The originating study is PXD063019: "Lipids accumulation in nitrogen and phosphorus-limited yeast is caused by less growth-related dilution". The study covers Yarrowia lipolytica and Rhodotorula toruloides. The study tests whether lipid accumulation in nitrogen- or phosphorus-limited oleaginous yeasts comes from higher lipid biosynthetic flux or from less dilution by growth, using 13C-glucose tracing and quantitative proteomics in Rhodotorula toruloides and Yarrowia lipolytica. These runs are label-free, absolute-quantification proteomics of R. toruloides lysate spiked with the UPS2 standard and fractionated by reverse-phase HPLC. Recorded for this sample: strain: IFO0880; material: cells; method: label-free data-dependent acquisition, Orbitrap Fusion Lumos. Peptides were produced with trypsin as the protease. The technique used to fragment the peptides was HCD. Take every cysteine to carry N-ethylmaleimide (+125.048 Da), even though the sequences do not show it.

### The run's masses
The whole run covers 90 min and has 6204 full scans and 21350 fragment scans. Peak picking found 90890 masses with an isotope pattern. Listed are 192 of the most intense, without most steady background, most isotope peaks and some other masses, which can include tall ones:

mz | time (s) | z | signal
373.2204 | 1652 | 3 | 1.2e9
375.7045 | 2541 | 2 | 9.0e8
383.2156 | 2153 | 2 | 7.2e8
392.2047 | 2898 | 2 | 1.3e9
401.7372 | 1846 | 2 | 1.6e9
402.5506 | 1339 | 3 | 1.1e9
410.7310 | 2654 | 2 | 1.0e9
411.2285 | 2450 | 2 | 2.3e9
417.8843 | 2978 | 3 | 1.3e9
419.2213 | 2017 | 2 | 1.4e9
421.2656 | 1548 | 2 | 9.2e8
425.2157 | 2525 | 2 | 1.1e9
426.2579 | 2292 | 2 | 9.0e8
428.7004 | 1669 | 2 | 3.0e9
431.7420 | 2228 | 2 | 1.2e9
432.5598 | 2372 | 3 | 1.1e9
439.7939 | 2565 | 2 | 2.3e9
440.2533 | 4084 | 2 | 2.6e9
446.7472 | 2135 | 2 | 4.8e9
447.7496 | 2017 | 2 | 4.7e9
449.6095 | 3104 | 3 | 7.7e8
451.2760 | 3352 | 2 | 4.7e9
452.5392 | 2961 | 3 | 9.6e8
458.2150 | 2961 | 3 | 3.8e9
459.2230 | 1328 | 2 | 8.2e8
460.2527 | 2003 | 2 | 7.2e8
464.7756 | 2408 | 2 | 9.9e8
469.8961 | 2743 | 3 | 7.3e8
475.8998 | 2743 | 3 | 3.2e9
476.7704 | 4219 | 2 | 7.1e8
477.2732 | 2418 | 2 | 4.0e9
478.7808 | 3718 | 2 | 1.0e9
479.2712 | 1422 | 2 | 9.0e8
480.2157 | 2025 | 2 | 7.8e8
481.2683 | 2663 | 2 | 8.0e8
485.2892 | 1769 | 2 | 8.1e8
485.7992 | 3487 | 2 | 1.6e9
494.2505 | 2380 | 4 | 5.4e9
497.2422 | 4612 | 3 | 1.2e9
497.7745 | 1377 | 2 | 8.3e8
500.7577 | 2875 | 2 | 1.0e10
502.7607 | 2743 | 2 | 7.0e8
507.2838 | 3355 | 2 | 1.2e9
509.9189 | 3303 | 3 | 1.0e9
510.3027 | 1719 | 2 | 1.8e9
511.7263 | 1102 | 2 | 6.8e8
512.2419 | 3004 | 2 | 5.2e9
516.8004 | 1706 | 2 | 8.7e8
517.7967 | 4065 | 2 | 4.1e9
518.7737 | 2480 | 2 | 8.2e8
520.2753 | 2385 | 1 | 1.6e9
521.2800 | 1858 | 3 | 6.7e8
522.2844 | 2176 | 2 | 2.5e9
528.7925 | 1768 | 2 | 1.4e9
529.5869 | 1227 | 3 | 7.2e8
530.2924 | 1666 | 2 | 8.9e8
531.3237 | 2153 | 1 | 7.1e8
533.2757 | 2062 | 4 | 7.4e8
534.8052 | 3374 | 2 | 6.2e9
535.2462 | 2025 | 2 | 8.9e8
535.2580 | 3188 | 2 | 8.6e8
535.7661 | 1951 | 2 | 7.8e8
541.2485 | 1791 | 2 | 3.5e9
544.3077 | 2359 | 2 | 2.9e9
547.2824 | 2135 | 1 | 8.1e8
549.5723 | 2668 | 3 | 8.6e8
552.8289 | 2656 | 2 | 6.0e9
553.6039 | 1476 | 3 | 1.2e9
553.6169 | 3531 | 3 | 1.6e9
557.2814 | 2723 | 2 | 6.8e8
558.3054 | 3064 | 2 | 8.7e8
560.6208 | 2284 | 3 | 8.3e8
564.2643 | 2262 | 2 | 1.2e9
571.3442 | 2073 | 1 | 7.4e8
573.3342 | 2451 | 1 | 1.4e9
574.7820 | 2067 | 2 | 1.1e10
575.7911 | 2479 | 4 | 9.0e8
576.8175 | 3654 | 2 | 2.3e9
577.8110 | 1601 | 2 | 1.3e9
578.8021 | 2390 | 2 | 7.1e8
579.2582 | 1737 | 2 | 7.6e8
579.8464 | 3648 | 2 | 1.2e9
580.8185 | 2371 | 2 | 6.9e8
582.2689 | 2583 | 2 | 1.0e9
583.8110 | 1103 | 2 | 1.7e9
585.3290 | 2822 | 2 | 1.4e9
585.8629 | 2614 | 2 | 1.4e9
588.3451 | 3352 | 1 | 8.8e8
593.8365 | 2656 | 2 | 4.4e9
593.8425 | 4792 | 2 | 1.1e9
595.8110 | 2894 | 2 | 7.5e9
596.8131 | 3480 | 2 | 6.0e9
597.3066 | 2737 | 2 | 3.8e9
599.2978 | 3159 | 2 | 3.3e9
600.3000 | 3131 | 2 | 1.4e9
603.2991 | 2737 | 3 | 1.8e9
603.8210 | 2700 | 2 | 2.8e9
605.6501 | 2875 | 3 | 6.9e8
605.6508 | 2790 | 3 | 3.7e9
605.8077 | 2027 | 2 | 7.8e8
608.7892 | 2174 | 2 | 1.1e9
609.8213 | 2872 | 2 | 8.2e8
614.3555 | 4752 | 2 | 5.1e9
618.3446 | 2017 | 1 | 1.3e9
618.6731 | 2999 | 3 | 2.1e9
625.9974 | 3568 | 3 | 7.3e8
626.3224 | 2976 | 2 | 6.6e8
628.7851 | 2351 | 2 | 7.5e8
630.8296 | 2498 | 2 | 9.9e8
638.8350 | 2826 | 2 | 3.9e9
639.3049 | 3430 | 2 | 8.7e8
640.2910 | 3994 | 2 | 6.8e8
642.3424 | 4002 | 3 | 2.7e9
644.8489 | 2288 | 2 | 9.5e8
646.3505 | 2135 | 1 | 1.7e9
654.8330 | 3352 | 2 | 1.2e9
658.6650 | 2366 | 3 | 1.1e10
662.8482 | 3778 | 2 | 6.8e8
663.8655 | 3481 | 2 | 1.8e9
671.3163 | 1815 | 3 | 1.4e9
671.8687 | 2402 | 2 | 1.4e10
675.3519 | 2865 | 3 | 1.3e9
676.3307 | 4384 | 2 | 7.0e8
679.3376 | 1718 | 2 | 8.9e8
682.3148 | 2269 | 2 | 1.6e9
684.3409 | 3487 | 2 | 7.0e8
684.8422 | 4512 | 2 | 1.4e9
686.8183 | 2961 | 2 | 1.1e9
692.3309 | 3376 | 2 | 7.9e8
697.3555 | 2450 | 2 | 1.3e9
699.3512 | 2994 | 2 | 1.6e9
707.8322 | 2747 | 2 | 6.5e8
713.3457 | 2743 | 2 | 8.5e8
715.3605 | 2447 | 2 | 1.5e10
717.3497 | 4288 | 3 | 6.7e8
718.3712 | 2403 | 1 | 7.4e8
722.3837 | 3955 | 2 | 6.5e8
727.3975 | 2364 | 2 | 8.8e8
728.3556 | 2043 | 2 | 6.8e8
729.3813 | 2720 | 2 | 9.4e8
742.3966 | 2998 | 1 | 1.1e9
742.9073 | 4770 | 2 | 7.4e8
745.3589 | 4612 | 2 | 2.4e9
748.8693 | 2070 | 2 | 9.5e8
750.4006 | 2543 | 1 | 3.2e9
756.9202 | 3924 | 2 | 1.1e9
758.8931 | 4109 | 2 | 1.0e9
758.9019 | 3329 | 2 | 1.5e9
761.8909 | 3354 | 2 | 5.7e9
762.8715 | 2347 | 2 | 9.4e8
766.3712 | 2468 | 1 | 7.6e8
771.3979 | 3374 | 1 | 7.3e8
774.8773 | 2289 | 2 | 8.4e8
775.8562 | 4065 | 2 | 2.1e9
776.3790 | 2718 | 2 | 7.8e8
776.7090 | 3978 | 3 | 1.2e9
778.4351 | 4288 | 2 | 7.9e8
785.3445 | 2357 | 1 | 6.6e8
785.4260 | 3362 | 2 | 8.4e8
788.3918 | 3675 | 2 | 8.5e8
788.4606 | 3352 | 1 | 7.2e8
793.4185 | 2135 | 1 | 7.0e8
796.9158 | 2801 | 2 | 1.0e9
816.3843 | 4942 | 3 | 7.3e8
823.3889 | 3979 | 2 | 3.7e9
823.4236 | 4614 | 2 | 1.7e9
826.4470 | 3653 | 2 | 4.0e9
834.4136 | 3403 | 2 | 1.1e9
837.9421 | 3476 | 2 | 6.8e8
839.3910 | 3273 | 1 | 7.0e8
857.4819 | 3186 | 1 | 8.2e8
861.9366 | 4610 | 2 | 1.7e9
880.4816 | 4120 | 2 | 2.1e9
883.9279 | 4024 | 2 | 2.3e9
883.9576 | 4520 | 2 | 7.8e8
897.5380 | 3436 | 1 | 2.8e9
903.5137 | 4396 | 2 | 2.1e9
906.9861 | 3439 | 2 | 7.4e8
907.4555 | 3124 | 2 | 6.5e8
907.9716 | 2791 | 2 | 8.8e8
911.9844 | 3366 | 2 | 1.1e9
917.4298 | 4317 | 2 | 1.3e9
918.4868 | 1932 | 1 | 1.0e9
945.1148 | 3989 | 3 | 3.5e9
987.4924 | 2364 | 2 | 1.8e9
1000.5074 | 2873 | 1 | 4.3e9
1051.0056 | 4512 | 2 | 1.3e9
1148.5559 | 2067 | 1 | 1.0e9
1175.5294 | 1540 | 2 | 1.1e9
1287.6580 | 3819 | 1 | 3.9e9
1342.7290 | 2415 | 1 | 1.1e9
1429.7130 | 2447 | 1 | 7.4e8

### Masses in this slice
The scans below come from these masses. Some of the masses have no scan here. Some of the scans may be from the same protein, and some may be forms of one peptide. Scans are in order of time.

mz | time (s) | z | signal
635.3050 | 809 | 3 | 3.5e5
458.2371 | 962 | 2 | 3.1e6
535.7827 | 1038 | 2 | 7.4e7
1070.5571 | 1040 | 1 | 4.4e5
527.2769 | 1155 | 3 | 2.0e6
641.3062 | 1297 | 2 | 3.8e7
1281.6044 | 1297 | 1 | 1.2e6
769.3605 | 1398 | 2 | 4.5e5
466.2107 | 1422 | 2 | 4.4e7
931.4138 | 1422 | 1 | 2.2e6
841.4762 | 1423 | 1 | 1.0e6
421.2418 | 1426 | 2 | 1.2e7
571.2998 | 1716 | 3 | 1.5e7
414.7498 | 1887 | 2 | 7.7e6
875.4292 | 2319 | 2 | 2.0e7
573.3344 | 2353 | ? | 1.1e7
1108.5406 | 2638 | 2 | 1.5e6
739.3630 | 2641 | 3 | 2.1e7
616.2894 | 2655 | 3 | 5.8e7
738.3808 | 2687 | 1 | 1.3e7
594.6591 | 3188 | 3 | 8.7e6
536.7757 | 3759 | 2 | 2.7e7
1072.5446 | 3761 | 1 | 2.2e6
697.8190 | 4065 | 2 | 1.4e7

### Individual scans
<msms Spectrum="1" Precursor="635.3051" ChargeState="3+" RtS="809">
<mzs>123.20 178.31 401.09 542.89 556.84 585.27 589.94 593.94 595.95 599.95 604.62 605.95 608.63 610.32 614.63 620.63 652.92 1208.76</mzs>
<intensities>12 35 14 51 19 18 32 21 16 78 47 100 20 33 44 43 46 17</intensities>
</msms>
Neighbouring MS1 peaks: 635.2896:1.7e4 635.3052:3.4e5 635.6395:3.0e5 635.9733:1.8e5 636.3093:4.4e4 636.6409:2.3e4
Peaks accounted for: nothing assigned
Peptide matches: unknown

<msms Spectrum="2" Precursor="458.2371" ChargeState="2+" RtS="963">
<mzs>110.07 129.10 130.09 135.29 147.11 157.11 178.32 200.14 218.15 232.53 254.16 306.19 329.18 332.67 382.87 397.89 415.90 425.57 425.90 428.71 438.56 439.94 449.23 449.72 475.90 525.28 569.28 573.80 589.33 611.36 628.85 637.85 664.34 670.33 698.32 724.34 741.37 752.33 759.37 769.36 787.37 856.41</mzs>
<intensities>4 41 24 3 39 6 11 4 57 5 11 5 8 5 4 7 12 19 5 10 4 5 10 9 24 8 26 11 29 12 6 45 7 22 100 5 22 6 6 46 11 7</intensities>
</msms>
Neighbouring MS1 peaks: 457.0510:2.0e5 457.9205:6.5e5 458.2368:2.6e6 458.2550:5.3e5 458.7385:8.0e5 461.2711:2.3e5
Peaks accounted for: y1 at 147.11, y2 at 218.15, y6 at 759.37, b2 at 254.16, b4 at 569.28, b5 at 698.32, b6 at 769.36, y1-H2O at 129.10, y1-NH3 at 130.09, y2-H2O at 200.14, y3-H2O at 329.18, y6-H2O at 741.37, b6-NH3 at 752.33, a5 at 670.33, parent-H2O++ at 449.23, parent-NH3++ at 449.72
Peptide matches:
- RPWEEAK - 80%
Protein: Nuclear protein localization protein 4 (FGENESH: predicted gene_5.333, A0A0K3CED4), if the peptide is right

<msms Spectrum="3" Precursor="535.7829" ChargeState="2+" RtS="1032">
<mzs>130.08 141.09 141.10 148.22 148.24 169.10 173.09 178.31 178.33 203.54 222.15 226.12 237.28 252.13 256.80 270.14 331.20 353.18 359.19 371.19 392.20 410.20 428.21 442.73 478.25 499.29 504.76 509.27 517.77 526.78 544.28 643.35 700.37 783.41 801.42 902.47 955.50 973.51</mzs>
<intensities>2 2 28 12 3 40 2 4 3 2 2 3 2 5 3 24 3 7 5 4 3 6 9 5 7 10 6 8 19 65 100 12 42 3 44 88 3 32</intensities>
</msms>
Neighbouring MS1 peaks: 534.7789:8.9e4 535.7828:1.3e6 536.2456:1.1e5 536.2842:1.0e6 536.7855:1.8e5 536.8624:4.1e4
Peaks accounted for: y5 at 544.28, y6 at 643.35, y7 at 700.37, y8 at 801.42, y9 at 902.47, y10 at 973.51, b2 at 169.10, b3 at 270.14, b4 at 371.19, b5 at 428.21, y8-H2O at 783.41, y9-H2O++ at 442.73, y10-H2O++ at 478.25, b3-H2O at 252.13, b4-H2O at 353.18, b5-H2O at 410.20, b6-H2O at 509.27, a2 at 141.10, parent-H2O++ at 526.78, int(AT) at 173.09, int(PQ) at 226.12, int(TTGV) at 359.19
Peptide matches:
- PATTGVPQGSR - 99%
Protein: RuvB-like helicase (FGENESH: predicted gene_1.26, A0A0K3C6S2)

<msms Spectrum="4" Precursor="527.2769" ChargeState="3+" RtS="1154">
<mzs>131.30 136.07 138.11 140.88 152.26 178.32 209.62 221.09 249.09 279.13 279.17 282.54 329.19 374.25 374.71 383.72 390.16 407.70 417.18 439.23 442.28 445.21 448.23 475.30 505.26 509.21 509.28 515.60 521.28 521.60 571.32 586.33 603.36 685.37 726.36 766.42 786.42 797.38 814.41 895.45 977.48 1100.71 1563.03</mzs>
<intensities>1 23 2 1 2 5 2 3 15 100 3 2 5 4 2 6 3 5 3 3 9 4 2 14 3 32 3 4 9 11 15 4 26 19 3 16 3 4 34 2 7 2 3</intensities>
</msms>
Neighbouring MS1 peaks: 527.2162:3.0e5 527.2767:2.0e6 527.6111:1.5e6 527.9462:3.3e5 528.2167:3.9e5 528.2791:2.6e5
Peaks accounted for: y3 at 374.25, y4 at 475.30, y5 at 603.36, y6 at 766.42, y6++ at 383.72, y7++ at 448.23, y8++ at 505.26, b3 at 329.19, b4 at 442.28, b5 at 571.32, b6 at 685.37, b7 at 814.41, b7++ at 407.70, b8 at 977.48, y5-NH3 at 586.33, y6-H2O++ at 374.71, y7-H2O++ at 439.23, b7-NH3 at 797.38, parent-H2O+++ at 521.28, parent-NH3+++ at 521.60, imm. Y at 136.07
Peptide matches:
- RATIENEYQTARK - 99%
Protein: Transcription elongation factor SPT6 (FGENESH: predicted gene_3.629, A0A0K3CCM4)

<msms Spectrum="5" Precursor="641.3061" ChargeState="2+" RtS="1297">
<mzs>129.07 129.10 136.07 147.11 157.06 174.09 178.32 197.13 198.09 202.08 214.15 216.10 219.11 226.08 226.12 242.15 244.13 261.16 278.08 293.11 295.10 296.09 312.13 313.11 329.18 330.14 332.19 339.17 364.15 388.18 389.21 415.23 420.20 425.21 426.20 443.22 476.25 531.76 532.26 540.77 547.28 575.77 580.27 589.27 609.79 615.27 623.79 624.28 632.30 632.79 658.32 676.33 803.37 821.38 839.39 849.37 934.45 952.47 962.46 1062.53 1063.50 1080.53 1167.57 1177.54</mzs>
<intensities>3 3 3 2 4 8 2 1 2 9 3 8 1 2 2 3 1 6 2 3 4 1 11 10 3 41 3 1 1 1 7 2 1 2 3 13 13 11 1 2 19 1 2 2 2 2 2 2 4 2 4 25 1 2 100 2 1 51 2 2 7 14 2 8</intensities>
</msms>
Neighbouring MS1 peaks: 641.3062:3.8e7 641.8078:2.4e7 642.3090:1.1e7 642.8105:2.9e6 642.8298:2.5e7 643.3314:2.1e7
Peaks accounted for: y1 at 147.11, y2 at 261.16, y3 at 332.19, y4 at 389.21, y5 at 476.25, y6 at 547.28, y7 at 676.33, y8 at 839.39, y8++ at 420.20, y9 at 952.47, y10 at 1080.53, y10++ at 540.77, y11 at 1167.57, b2 at 202.08, b3 at 330.14, b4 at 443.22, y1-H2O at 129.10, y2-NH3 at 244.13, y7-H2O at 658.32, y8-H2O at 821.38, y10-NH3 at 1063.50, y10-H2O++ at 531.76, y10-NH3++ at 532.26, y11-NH3++ at 575.77, b3-H2O at 312.13, b3-NH3 at 313.11, b4-H2O at 425.21, b4-NH3 at 426.20, a2 at 174.09, a4 at 415.23, parent-H2O++ at 632.30, parent-NH3++ at 632.79, int(GA) at 129.07, int(SQ-H2O) at 198.09, int(QI-CO) at 214.15, int(SQ) at 216.10, int(QI) at 242.15, int(YE) at 293.11, int(SQI) at 329.18, int(YEA) at 364.15, imm. Y at 136.07
Peptide matches:
- NSQIYEASGANK - 99%
Protein: BY PROTMAP: gi|647401296|emb|CDR47433.1| RHTO0S14e03642g1_1 [Rhodosporidium toruloides] (FGENESH: predicted gene_2.649, A0A0K3C7E0)

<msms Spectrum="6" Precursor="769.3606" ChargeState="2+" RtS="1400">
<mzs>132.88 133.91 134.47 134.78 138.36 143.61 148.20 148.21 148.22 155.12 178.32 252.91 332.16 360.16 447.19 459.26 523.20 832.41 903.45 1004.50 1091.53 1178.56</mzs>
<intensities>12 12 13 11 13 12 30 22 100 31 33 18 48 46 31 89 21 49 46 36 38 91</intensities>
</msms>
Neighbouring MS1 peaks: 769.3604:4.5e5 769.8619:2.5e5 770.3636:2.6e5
Peaks accounted for: y10 at 1004.50, y11 at 1091.53, y12 at 1178.56, b5 at 360.16, b6 at 447.19
Peptide matches:
- TSGGGSSN(+0.98)VGSPTGLMK - 40%
Protein: CENP-C homolog (FGENESH: predicted gene_7.229, A0A0K3CGB9), if the peptide is right

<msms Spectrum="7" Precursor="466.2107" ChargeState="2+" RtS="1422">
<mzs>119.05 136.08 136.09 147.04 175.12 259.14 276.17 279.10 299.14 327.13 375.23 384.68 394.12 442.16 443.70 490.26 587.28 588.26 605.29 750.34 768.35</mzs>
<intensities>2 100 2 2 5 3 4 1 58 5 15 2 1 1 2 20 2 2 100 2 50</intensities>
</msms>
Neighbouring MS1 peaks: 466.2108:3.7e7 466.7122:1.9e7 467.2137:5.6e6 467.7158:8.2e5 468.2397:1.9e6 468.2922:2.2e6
Peaks accounted for: y1 at 175.12, y2 at 276.17, y3 at 375.23, y4 at 490.26, y5 at 605.29, y6 at 768.35, y6++ at 384.68, b2 at 327.13, b3 at 442.16, y2-NH3 at 259.14, y5-H2O at 587.28, y5-NH3 at 588.26, y6-H2O at 750.34, a2 at 299.14, int(YD) at 279.10, int(YDD) at 394.12, imm. Y at 136.08
Peptide matches:
- YYDDVTR - 99%
Protein: Pre-mRNA-splicing factor SYF2 (Rt10032_c16g5620, A0A511KMK4)

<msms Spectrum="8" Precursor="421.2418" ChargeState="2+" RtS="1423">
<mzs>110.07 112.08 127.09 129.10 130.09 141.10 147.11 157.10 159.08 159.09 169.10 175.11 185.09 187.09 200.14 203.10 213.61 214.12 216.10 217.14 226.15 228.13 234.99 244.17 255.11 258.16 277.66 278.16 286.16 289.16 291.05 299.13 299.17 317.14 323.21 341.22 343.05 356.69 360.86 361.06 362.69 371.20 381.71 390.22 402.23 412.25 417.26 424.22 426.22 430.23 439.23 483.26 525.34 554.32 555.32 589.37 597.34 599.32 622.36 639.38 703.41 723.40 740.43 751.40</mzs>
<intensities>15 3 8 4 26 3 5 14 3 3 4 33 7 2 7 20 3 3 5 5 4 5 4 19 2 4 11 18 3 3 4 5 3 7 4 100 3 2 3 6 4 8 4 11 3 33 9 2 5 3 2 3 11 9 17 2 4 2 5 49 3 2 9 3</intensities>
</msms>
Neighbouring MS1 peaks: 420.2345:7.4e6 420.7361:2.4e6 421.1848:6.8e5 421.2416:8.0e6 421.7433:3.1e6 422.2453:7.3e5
Peaks accounted for: y1 at 147.11, y2 at 244.17, y3 at 341.22, y4 at 412.25, y5 at 525.34, y6 at 639.38, y7 at 740.43, b2 at 203.10, b3 at 317.14, b4 at 430.23, y1-H2O at 129.10, y1-NH3 at 130.09, y2-H2O at 226.15, y3-H2O at 323.21, y6-NH3 at 622.36, y7-NH3 at 723.40, b2-H2O at 185.09, b3-H2O at 299.13, b5-H2O at 483.26, a2 at 175.11, a4 at 402.23, int(AP-CO) at 141.10, int(AP) at 169.10, int(NI-CO) at 200.14, int(TN) at 216.10, int(NI) at 228.13, int(NIA) at 299.17
Peptide matches:
- TTNIAPPK - 90%
- TTNLAPPK - 5%
Protein: CENP-C homolog (FGENESH: predicted gene_7.229, A0A0K3CGB9)

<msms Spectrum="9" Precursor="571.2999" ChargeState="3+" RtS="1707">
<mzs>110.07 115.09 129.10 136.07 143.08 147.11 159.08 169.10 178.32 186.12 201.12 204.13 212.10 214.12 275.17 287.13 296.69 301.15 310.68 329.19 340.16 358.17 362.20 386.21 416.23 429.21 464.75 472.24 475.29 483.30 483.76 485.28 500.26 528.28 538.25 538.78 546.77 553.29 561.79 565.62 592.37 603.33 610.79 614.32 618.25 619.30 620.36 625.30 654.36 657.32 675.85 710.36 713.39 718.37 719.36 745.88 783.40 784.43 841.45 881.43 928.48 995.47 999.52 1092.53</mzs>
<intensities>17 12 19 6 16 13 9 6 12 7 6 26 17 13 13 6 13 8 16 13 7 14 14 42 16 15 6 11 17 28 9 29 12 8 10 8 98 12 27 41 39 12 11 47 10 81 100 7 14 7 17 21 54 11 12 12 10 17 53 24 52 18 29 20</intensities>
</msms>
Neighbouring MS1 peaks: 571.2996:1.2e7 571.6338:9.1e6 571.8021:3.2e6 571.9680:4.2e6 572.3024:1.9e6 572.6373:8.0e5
Peaks accounted for: y1 at 147.11, y2 at 204.13, y3 at 275.17, y4 at 362.20, y5 at 475.29, y7 at 718.37, y8 at 881.43, y9 at 995.47, y10 at 1092.53, y10++ at 546.77, b4 at 483.30, b5 at 620.36, b5++ at 310.68, b7++ at 416.23, b9++ at 561.79, b10++ at 619.30, b11++ at 675.85, b12++ at 719.36, y1-H2O at 129.10, y2-H2O at 186.12, y10-NH3++ at 538.25, b5-NH3 at 603.33, b10-NH3++ at 610.79, b12-H2O++ at 710.36, b13-H2O++ at 745.88, a5 at 592.37, parent-NH3+++ at 565.62, int(SA) at 159.08, int(IS) at 201.12, int(PN) at 212.10, int(PNYQD) at 618.25, imm. H at 110.07, imm. Y at 136.07
Peptide matches:
- RVINHPNYQDISAGK - 99%
Protein: Transcription elongation factor SPT6 (FGENESH: predicted gene_3.629, A0A0K3CCM4)

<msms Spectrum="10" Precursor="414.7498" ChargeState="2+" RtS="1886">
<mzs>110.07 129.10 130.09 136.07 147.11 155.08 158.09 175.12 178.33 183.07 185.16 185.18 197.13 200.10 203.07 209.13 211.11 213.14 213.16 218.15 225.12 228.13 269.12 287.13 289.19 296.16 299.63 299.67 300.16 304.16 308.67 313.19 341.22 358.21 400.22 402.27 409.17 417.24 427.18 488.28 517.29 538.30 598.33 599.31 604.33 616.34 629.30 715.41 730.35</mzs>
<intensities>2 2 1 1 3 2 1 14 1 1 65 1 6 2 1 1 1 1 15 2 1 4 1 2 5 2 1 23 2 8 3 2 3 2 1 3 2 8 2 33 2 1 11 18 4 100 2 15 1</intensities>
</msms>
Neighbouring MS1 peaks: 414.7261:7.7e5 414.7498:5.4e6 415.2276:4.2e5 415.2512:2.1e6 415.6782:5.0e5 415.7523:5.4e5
Peaks accounted for: y1 at 175.12, y2 at 304.16, y3 at 417.24, y4 at 488.28, y5 at 616.34, y5++ at 308.67, y6 at 715.41, y6++ at 358.21, b2 at 213.16, b3 at 341.22, y1-NH3 at 158.09, y2-NH3 at 287.13, y3-NH3 at 400.22, y5-H2O at 598.33, y5-NH3 at 599.31, y5-H2O++ at 299.67, y5-NH3++ at 300.16, a2 at 185.16, int(QA) at 200.10, int(VQ) at 228.13, int(QAL) at 313.19
Peptide matches:
- LVQALER - 90%
Protein: Transcription elongation factor SPT6 (FGENESH: predicted gene_3.629, A0A0K3CCM4)

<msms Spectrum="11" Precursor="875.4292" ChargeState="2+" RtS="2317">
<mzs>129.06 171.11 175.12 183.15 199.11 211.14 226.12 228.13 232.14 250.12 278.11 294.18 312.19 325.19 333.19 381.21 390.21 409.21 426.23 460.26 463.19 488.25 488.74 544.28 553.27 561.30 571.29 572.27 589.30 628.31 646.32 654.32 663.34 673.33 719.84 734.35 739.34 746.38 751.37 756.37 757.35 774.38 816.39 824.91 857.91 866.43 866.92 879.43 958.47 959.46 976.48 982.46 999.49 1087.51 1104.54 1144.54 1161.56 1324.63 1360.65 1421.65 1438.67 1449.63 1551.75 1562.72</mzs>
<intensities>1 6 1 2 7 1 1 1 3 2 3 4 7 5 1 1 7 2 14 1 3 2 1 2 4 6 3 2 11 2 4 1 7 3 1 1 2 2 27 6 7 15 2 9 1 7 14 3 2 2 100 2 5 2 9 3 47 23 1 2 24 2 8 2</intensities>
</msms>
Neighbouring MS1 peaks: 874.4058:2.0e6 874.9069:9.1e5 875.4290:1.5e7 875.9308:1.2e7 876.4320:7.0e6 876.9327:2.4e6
Peaks accounted for: y1 at 175.12, y2 at 232.14, y3 at 333.19, y4 at 390.21, y5 at 553.27, y6 at 654.32, y7 at 751.37, y8 at 879.43, y9 at 976.48, y9++ at 488.74, y10 at 1104.54, y11 at 1161.56, y12 at 1324.63, y13 at 1438.67, y13++ at 719.84, y14 at 1551.75, y15++ at 824.91, b2 at 199.11, b3 at 312.19, b4 at 426.23, b5 at 589.30, b6 at 646.32, b7 at 774.38, b9 at 999.49, b12 at 1360.65, y7-NH3 at 734.35, y9-H2O at 958.47, y9-NH3 at 959.46, y10-NH3 at 1087.51, y11-NH3 at 1144.54, y13-NH3 at 1421.65, y15-NH3++ at 816.39, b3-H2O at 294.18, b4-NH3 at 409.21, b5-H2O at 571.29, b5-NH3 at 572.27, b6-H2O at 628.31, b7-H2O at 756.37, b7-NH3 at 757.35, b9-NH3 at 982.46, a2 at 171.11, a5 at 561.30, a7 at 746.38, parent-H2O++ at 866.43, parent-NH3++ at 866.92, int(PI-CO) at 183.15, int(PI) at 211.14, int(QP) at 226.12, int(IN) at 228.13, int(NY-CO) at 250.12, int(NY) at 278.11, int(PIN) at 325.19, int(NYGQ) at 463.19, int(PINY) at 488.25, int(PINYGQ) at 673.33
Peptide matches:
- TPINYGQPQPTYGTGR - 99%
Protein: Transcription elongation factor SPT6 (FGENESH: predicted gene_3.629, A0A0K3CCM4)

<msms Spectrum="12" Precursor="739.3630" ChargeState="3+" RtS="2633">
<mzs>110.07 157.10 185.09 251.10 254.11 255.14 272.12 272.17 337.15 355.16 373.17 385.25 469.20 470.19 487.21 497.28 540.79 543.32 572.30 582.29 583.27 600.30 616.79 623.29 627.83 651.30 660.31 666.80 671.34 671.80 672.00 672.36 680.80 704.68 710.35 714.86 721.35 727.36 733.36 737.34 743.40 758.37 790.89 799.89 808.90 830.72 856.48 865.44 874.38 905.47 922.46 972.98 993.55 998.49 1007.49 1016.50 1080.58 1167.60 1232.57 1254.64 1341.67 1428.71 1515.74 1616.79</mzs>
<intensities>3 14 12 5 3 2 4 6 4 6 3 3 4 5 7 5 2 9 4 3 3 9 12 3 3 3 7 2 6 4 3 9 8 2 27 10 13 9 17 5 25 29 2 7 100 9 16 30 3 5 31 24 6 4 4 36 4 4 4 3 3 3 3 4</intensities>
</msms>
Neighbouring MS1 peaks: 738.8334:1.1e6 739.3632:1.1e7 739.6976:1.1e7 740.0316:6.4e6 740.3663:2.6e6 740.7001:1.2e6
Peaks accounted for: y2 at 272.17, y3 at 385.25, y5 at 543.32, y6 at 672.36, y7 at 743.40, y8 at 856.48, y9 at 993.55, y9++ at 497.28, y10 at 1080.58, y10++ at 540.79, y11 at 1167.60, y12 at 1254.64, y12++ at 627.83, y13 at 1341.67, y13++ at 671.34, y14 at 1428.71, y14++ at 714.86, y15 at 1515.74, y15++ at 758.37, y16 at 1616.79, y16++ at 808.90, y17++ at 865.44, y18++ at 922.46, y19++ at 972.98, y20++ at 1016.50, y21+++ at 710.35, b2 at 185.09, b3 at 272.12, b4 at 373.17, b5 at 487.21, b6 at 600.30, b14++ at 680.80, b15++ at 737.34, y2-NH3 at 255.14, y16-H2O++ at 799.89, y20-H2O++ at 1007.49, b3-H2O at 254.11, b4-H2O at 355.16, b5-H2O at 469.20, b5-NH3 at 470.19, b6-H2O at 582.29, b6-NH3 at 583.27, b14-H2O++ at 671.80, a2 at 157.10, a6 at 572.30, parent-H2O+++ at 733.36, imm. H at 110.07
Peptide matches:
- SPSTNITSSSSSSHLAESALPR - 99%
Protein: BY PROTMAP: gi|647401296|emb|CDR47433.1| RHTO0S14e03642g1_1 [Rhodosporidium toruloides] (FGENESH: predicted gene_2.649, A0A0K3C7E0)

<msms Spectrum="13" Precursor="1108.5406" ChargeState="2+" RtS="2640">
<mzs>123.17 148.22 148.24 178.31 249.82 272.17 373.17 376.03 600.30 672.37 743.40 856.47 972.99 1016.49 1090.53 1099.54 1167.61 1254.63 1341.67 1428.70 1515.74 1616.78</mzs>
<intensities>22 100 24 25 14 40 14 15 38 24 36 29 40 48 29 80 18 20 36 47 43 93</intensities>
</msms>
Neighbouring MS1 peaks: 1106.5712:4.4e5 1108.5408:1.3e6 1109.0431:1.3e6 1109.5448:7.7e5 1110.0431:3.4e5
Same neutral mass as scan 12, at another charge and at about the same time. Recurring here: scan 12's y11, y12, y13, y14, y15, y16, y19++ and y20++.
Peaks accounted for: y2 at 272.17, y6 at 672.37, y7 at 743.40, y8 at 856.47, y11 at 1167.61, y12 at 1254.63, y13 at 1341.67, y14 at 1428.70, y15 at 1515.74, y16 at 1616.78, y19++ at 972.99, y20++ at 1016.49, b4 at 373.17, b6 at 600.30, parent-H2O++ at 1099.54
Peptide matches:
- SPSTNITSSSSSSHLAESALPR - 99%
Protein: BY PROTMAP: gi|647401296|emb|CDR47433.1| RHTO0S14e03642g1_1 [Rhodosporidium toruloides] (FGENESH: predicted gene_2.649, A0A0K3C7E0)

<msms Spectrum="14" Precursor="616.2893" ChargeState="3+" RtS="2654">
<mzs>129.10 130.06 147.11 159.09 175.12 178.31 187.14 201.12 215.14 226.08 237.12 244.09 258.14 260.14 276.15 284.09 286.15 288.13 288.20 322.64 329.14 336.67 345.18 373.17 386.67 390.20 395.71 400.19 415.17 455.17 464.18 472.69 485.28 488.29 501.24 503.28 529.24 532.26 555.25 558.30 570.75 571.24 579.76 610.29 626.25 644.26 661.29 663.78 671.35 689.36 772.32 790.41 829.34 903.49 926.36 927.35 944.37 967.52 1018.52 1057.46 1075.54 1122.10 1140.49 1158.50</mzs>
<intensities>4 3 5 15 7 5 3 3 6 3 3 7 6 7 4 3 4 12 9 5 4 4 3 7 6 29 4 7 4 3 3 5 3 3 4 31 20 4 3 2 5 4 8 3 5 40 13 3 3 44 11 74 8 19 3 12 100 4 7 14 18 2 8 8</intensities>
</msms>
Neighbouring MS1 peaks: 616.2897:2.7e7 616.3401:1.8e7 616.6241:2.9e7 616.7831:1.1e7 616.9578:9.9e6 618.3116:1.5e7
Peaks accounted for: y1 at 147.11, y2 at 276.15, y3 at 390.20, y4 at 503.28, y5 at 689.36, y5++ at 345.18, y6 at 790.41, y6++ at 395.71, y7 at 903.49, y8 at 1018.52, y9 at 1075.54, b2 at 286.15, b3 at 400.19, b4 at 529.24, b5 at 644.26, b5++ at 322.64, b6 at 772.32, b6++ at 386.67, b7 at 829.34, b7++ at 415.17, b8 at 944.37, b8++ at 472.69, b9 at 1057.46, b10 at 1158.50, b10++ at 579.76, y1-H2O at 129.10, y2-H2O at 258.14, y3-NH3 at 373.17, y5-H2O at 671.35, y5-NH3++ at 336.67, b5-H2O at 626.25, b8-H2O at 926.36, b8-NH3 at 927.35, b8-NH3++ at 464.18, b10-H2O at 1140.49, b10-H2O++ at 570.75, b10-NH3++ at 571.24, b11-H2O++ at 663.78, a4 at 501.24, parent-H2O+++ at 610.29, int(IT-CO) at 187.14, int(IT) at 215.14, int(EN-H2O) at 226.08, int(EN) at 244.09, int(TW-CO) at 260.14, int(TW) at 288.13, imm. W at 159.09
Peptide matches:
- RENEDQGDITWINEK - 99%
Protein: Pre-mRNA-splicing factor SYF2 (Rt10032_c16g5620, A0A511KMK4)

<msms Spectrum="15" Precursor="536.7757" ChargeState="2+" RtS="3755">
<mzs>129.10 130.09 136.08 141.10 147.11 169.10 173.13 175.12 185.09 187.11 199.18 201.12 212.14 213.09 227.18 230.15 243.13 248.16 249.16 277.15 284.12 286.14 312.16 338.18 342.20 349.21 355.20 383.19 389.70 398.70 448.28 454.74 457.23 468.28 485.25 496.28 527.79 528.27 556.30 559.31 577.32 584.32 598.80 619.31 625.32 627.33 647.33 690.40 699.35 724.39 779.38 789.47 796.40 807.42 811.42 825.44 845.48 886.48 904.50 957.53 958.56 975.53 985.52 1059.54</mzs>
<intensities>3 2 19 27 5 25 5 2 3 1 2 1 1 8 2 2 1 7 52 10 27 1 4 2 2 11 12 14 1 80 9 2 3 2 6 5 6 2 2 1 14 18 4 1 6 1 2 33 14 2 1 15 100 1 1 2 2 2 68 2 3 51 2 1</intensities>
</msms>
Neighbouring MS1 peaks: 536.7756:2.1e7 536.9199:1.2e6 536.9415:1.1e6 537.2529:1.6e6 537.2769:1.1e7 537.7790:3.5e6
Peaks accounted for: y1 at 175.12, y2 at 338.18, y3 at 485.25, y4 at 584.32, y5 at 699.35, y6 at 796.40, y6++ at 398.70, b2 at 277.15, y6-NH3 at 779.38, y6-H2O++ at 389.70, a2 at 249.16, int(PD-CO) at 185.09, int(PD) at 213.09, int(PDV) at 312.16, imm. Y at 136.08
Peptide matches:
- YIPDVFYR - 99%
Protein: Nuclear protein localization protein 4 (FGENESH: predicted gene_5.333, A0A0K3CED4)

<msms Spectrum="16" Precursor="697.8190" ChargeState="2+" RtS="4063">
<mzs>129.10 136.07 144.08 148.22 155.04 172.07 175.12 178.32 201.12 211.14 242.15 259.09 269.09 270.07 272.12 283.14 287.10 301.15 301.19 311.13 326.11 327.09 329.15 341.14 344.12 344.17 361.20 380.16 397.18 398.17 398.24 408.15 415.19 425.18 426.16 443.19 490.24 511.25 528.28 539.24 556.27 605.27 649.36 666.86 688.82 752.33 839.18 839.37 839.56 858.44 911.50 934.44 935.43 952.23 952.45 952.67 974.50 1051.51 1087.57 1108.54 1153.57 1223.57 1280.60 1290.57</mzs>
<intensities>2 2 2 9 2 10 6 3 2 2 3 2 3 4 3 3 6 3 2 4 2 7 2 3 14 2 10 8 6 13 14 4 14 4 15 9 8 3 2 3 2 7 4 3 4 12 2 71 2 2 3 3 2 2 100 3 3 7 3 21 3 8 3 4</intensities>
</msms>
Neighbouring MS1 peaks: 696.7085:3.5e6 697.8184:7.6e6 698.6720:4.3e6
Peaks accounted for: y1 at 175.12, y2 at 361.20, y3 at 490.24, y4 at 605.27, y5 at 752.33, y6 at 839.37, y7 at 952.45, y8 at 1051.51, y9 at 1108.54, y10 at 1223.57, y11 at 1280.60, b2 at 172.07, b3 at 287.10, b4 at 344.12, b5 at 443.19, b6 at 556.27, y7-H2O at 934.44, y7-NH3 at 935.43, b2-NH3 at 155.04, b3-H2O at 269.09, b3-NH3 at 270.07, b4-H2O at 326.11, b4-NH3 at 327.09, b5-H2O at 425.18, b5-NH3 at 426.16, b6-NH3 at 539.24, a2 at 144.08, a5 at 415.19, a6 at 528.28, parent-H2O++ at 688.82, int(IS) at 201.12, int(DGV) at 272.12, int(GDGV) at 329.15
Peptide matches:
- NGDGVISFDEWR - 99%
Protein: Mitochondrial carrier domain-containing protein (AAT19DRAFT_9695, A0A2T0A0P0)

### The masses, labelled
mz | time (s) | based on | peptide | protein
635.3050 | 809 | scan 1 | unknown | -
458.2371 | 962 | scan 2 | RPWEEAK (uncertain) | Nuclear protein localization protein 4 (A0A0K3CED4), if the peptide is right
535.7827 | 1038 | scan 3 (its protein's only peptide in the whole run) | PATTGVPQGSR | RuvB-like helicase (A0A0K3C6S2) (rests on one peptide)
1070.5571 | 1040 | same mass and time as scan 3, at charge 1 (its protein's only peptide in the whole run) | PATTGVPQGSR | RuvB-like helicase (A0A0K3C6S2) (rests on one peptide)
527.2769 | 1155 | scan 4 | RATIENEYQTARK | Transcription elongation factor SPT6 (A0A0K3CCM4)
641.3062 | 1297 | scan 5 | NSQIYEASGANK | BY PROTMAP: gi|647401296|emb|CDR47433.1| RHTO0S14e03642g1_1 [Rhodosporidium toruloides] (A0A0K3C7E0)
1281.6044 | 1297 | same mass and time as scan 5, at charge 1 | NSQIYEASGANK | BY PROTMAP: gi|647401296|emb|CDR47433.1| RHTO0S14e03642g1_1 [Rhodosporidium toruloides] (A0A0K3C7E0)
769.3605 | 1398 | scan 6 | TSGGGSSN(+0.98)VGSPTGLMK (only a guess) | CENP-C homolog (A0A0K3CGB9), if the peptide is right
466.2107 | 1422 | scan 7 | YYDDVTR | Pre-mRNA-splicing factor SYF2 (A0A511KMK4)
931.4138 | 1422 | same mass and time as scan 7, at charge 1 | YYDDVTR | Pre-mRNA-splicing factor SYF2 (A0A511KMK4)
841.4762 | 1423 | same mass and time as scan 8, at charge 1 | TTNIAPPK | CENP-C homolog (A0A0K3CGB9)
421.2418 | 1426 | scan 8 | TTNIAPPK | CENP-C homolog (A0A0K3CGB9)
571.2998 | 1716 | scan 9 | RVINHPNYQDISAGK | Transcription elongation factor SPT6 (A0A0K3CCM4)
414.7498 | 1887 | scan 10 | LVQALER | Transcription elongation factor SPT6 (A0A0K3CCM4)
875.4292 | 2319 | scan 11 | TPINYGQPQPTYGTGR | Transcription elongation factor SPT6 (A0A0K3CCM4)
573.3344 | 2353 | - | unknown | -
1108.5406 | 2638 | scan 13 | SPSTNITSSSSSSHLAESALPR | BY PROTMAP: gi|647401296|emb|CDR47433.1| RHTO0S14e03642g1_1 [Rhodosporidium toruloides] (A0A0K3C7E0)
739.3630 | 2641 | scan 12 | SPSTNITSSSSSSHLAESALPR | BY PROTMAP: gi|647401296|emb|CDR47433.1| RHTO0S14e03642g1_1 [Rhodosporidium toruloides] (A0A0K3C7E0)
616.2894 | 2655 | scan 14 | RENEDQGDITWINEK | Pre-mRNA-splicing factor SYF2 (A0A511KMK4)
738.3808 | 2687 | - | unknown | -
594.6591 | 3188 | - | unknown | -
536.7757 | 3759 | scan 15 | YIPDVFYR | Nuclear protein localization protein 4 (A0A0K3CED4)
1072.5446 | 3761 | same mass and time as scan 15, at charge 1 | YIPDVFYR | Nuclear protein localization protein 4 (A0A0K3CED4)
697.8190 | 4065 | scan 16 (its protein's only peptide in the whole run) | NGDGVISFDEWR | Mitochondrial carrier domain-containing protein (A0A2T0A0P0) (rests on one peptide)

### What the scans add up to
- Scans 4, 9, 10 and 11: 4 peptides of Transcription elongation factor SPT6 (FGENESH: predicted gene_3.629, A0A0K3CCM4). These scans cover residues 492-504, 931-937, 1261-1275 and 1495-1510 of its 1558 residues.
- Scans 5, 12 and 13: 2 peptides of BY PROTMAP: gi|647401296|emb|CDR47433.1| RHTO0S14e03642g1_1 [Rhodosporidium toruloides] (FGENESH: predicted gene_2.649, A0A0K3C7E0). These scans cover residues 391-412 and 1172-1183 of its 1267 residues.
- Scans 7 and 14: 2 peptides of Pre-mRNA-splicing factor SYF2 (Rt10032_c16g5620, A0A511KMK4). These scans cover residues 277-291 and 302-308 of its 320 residues.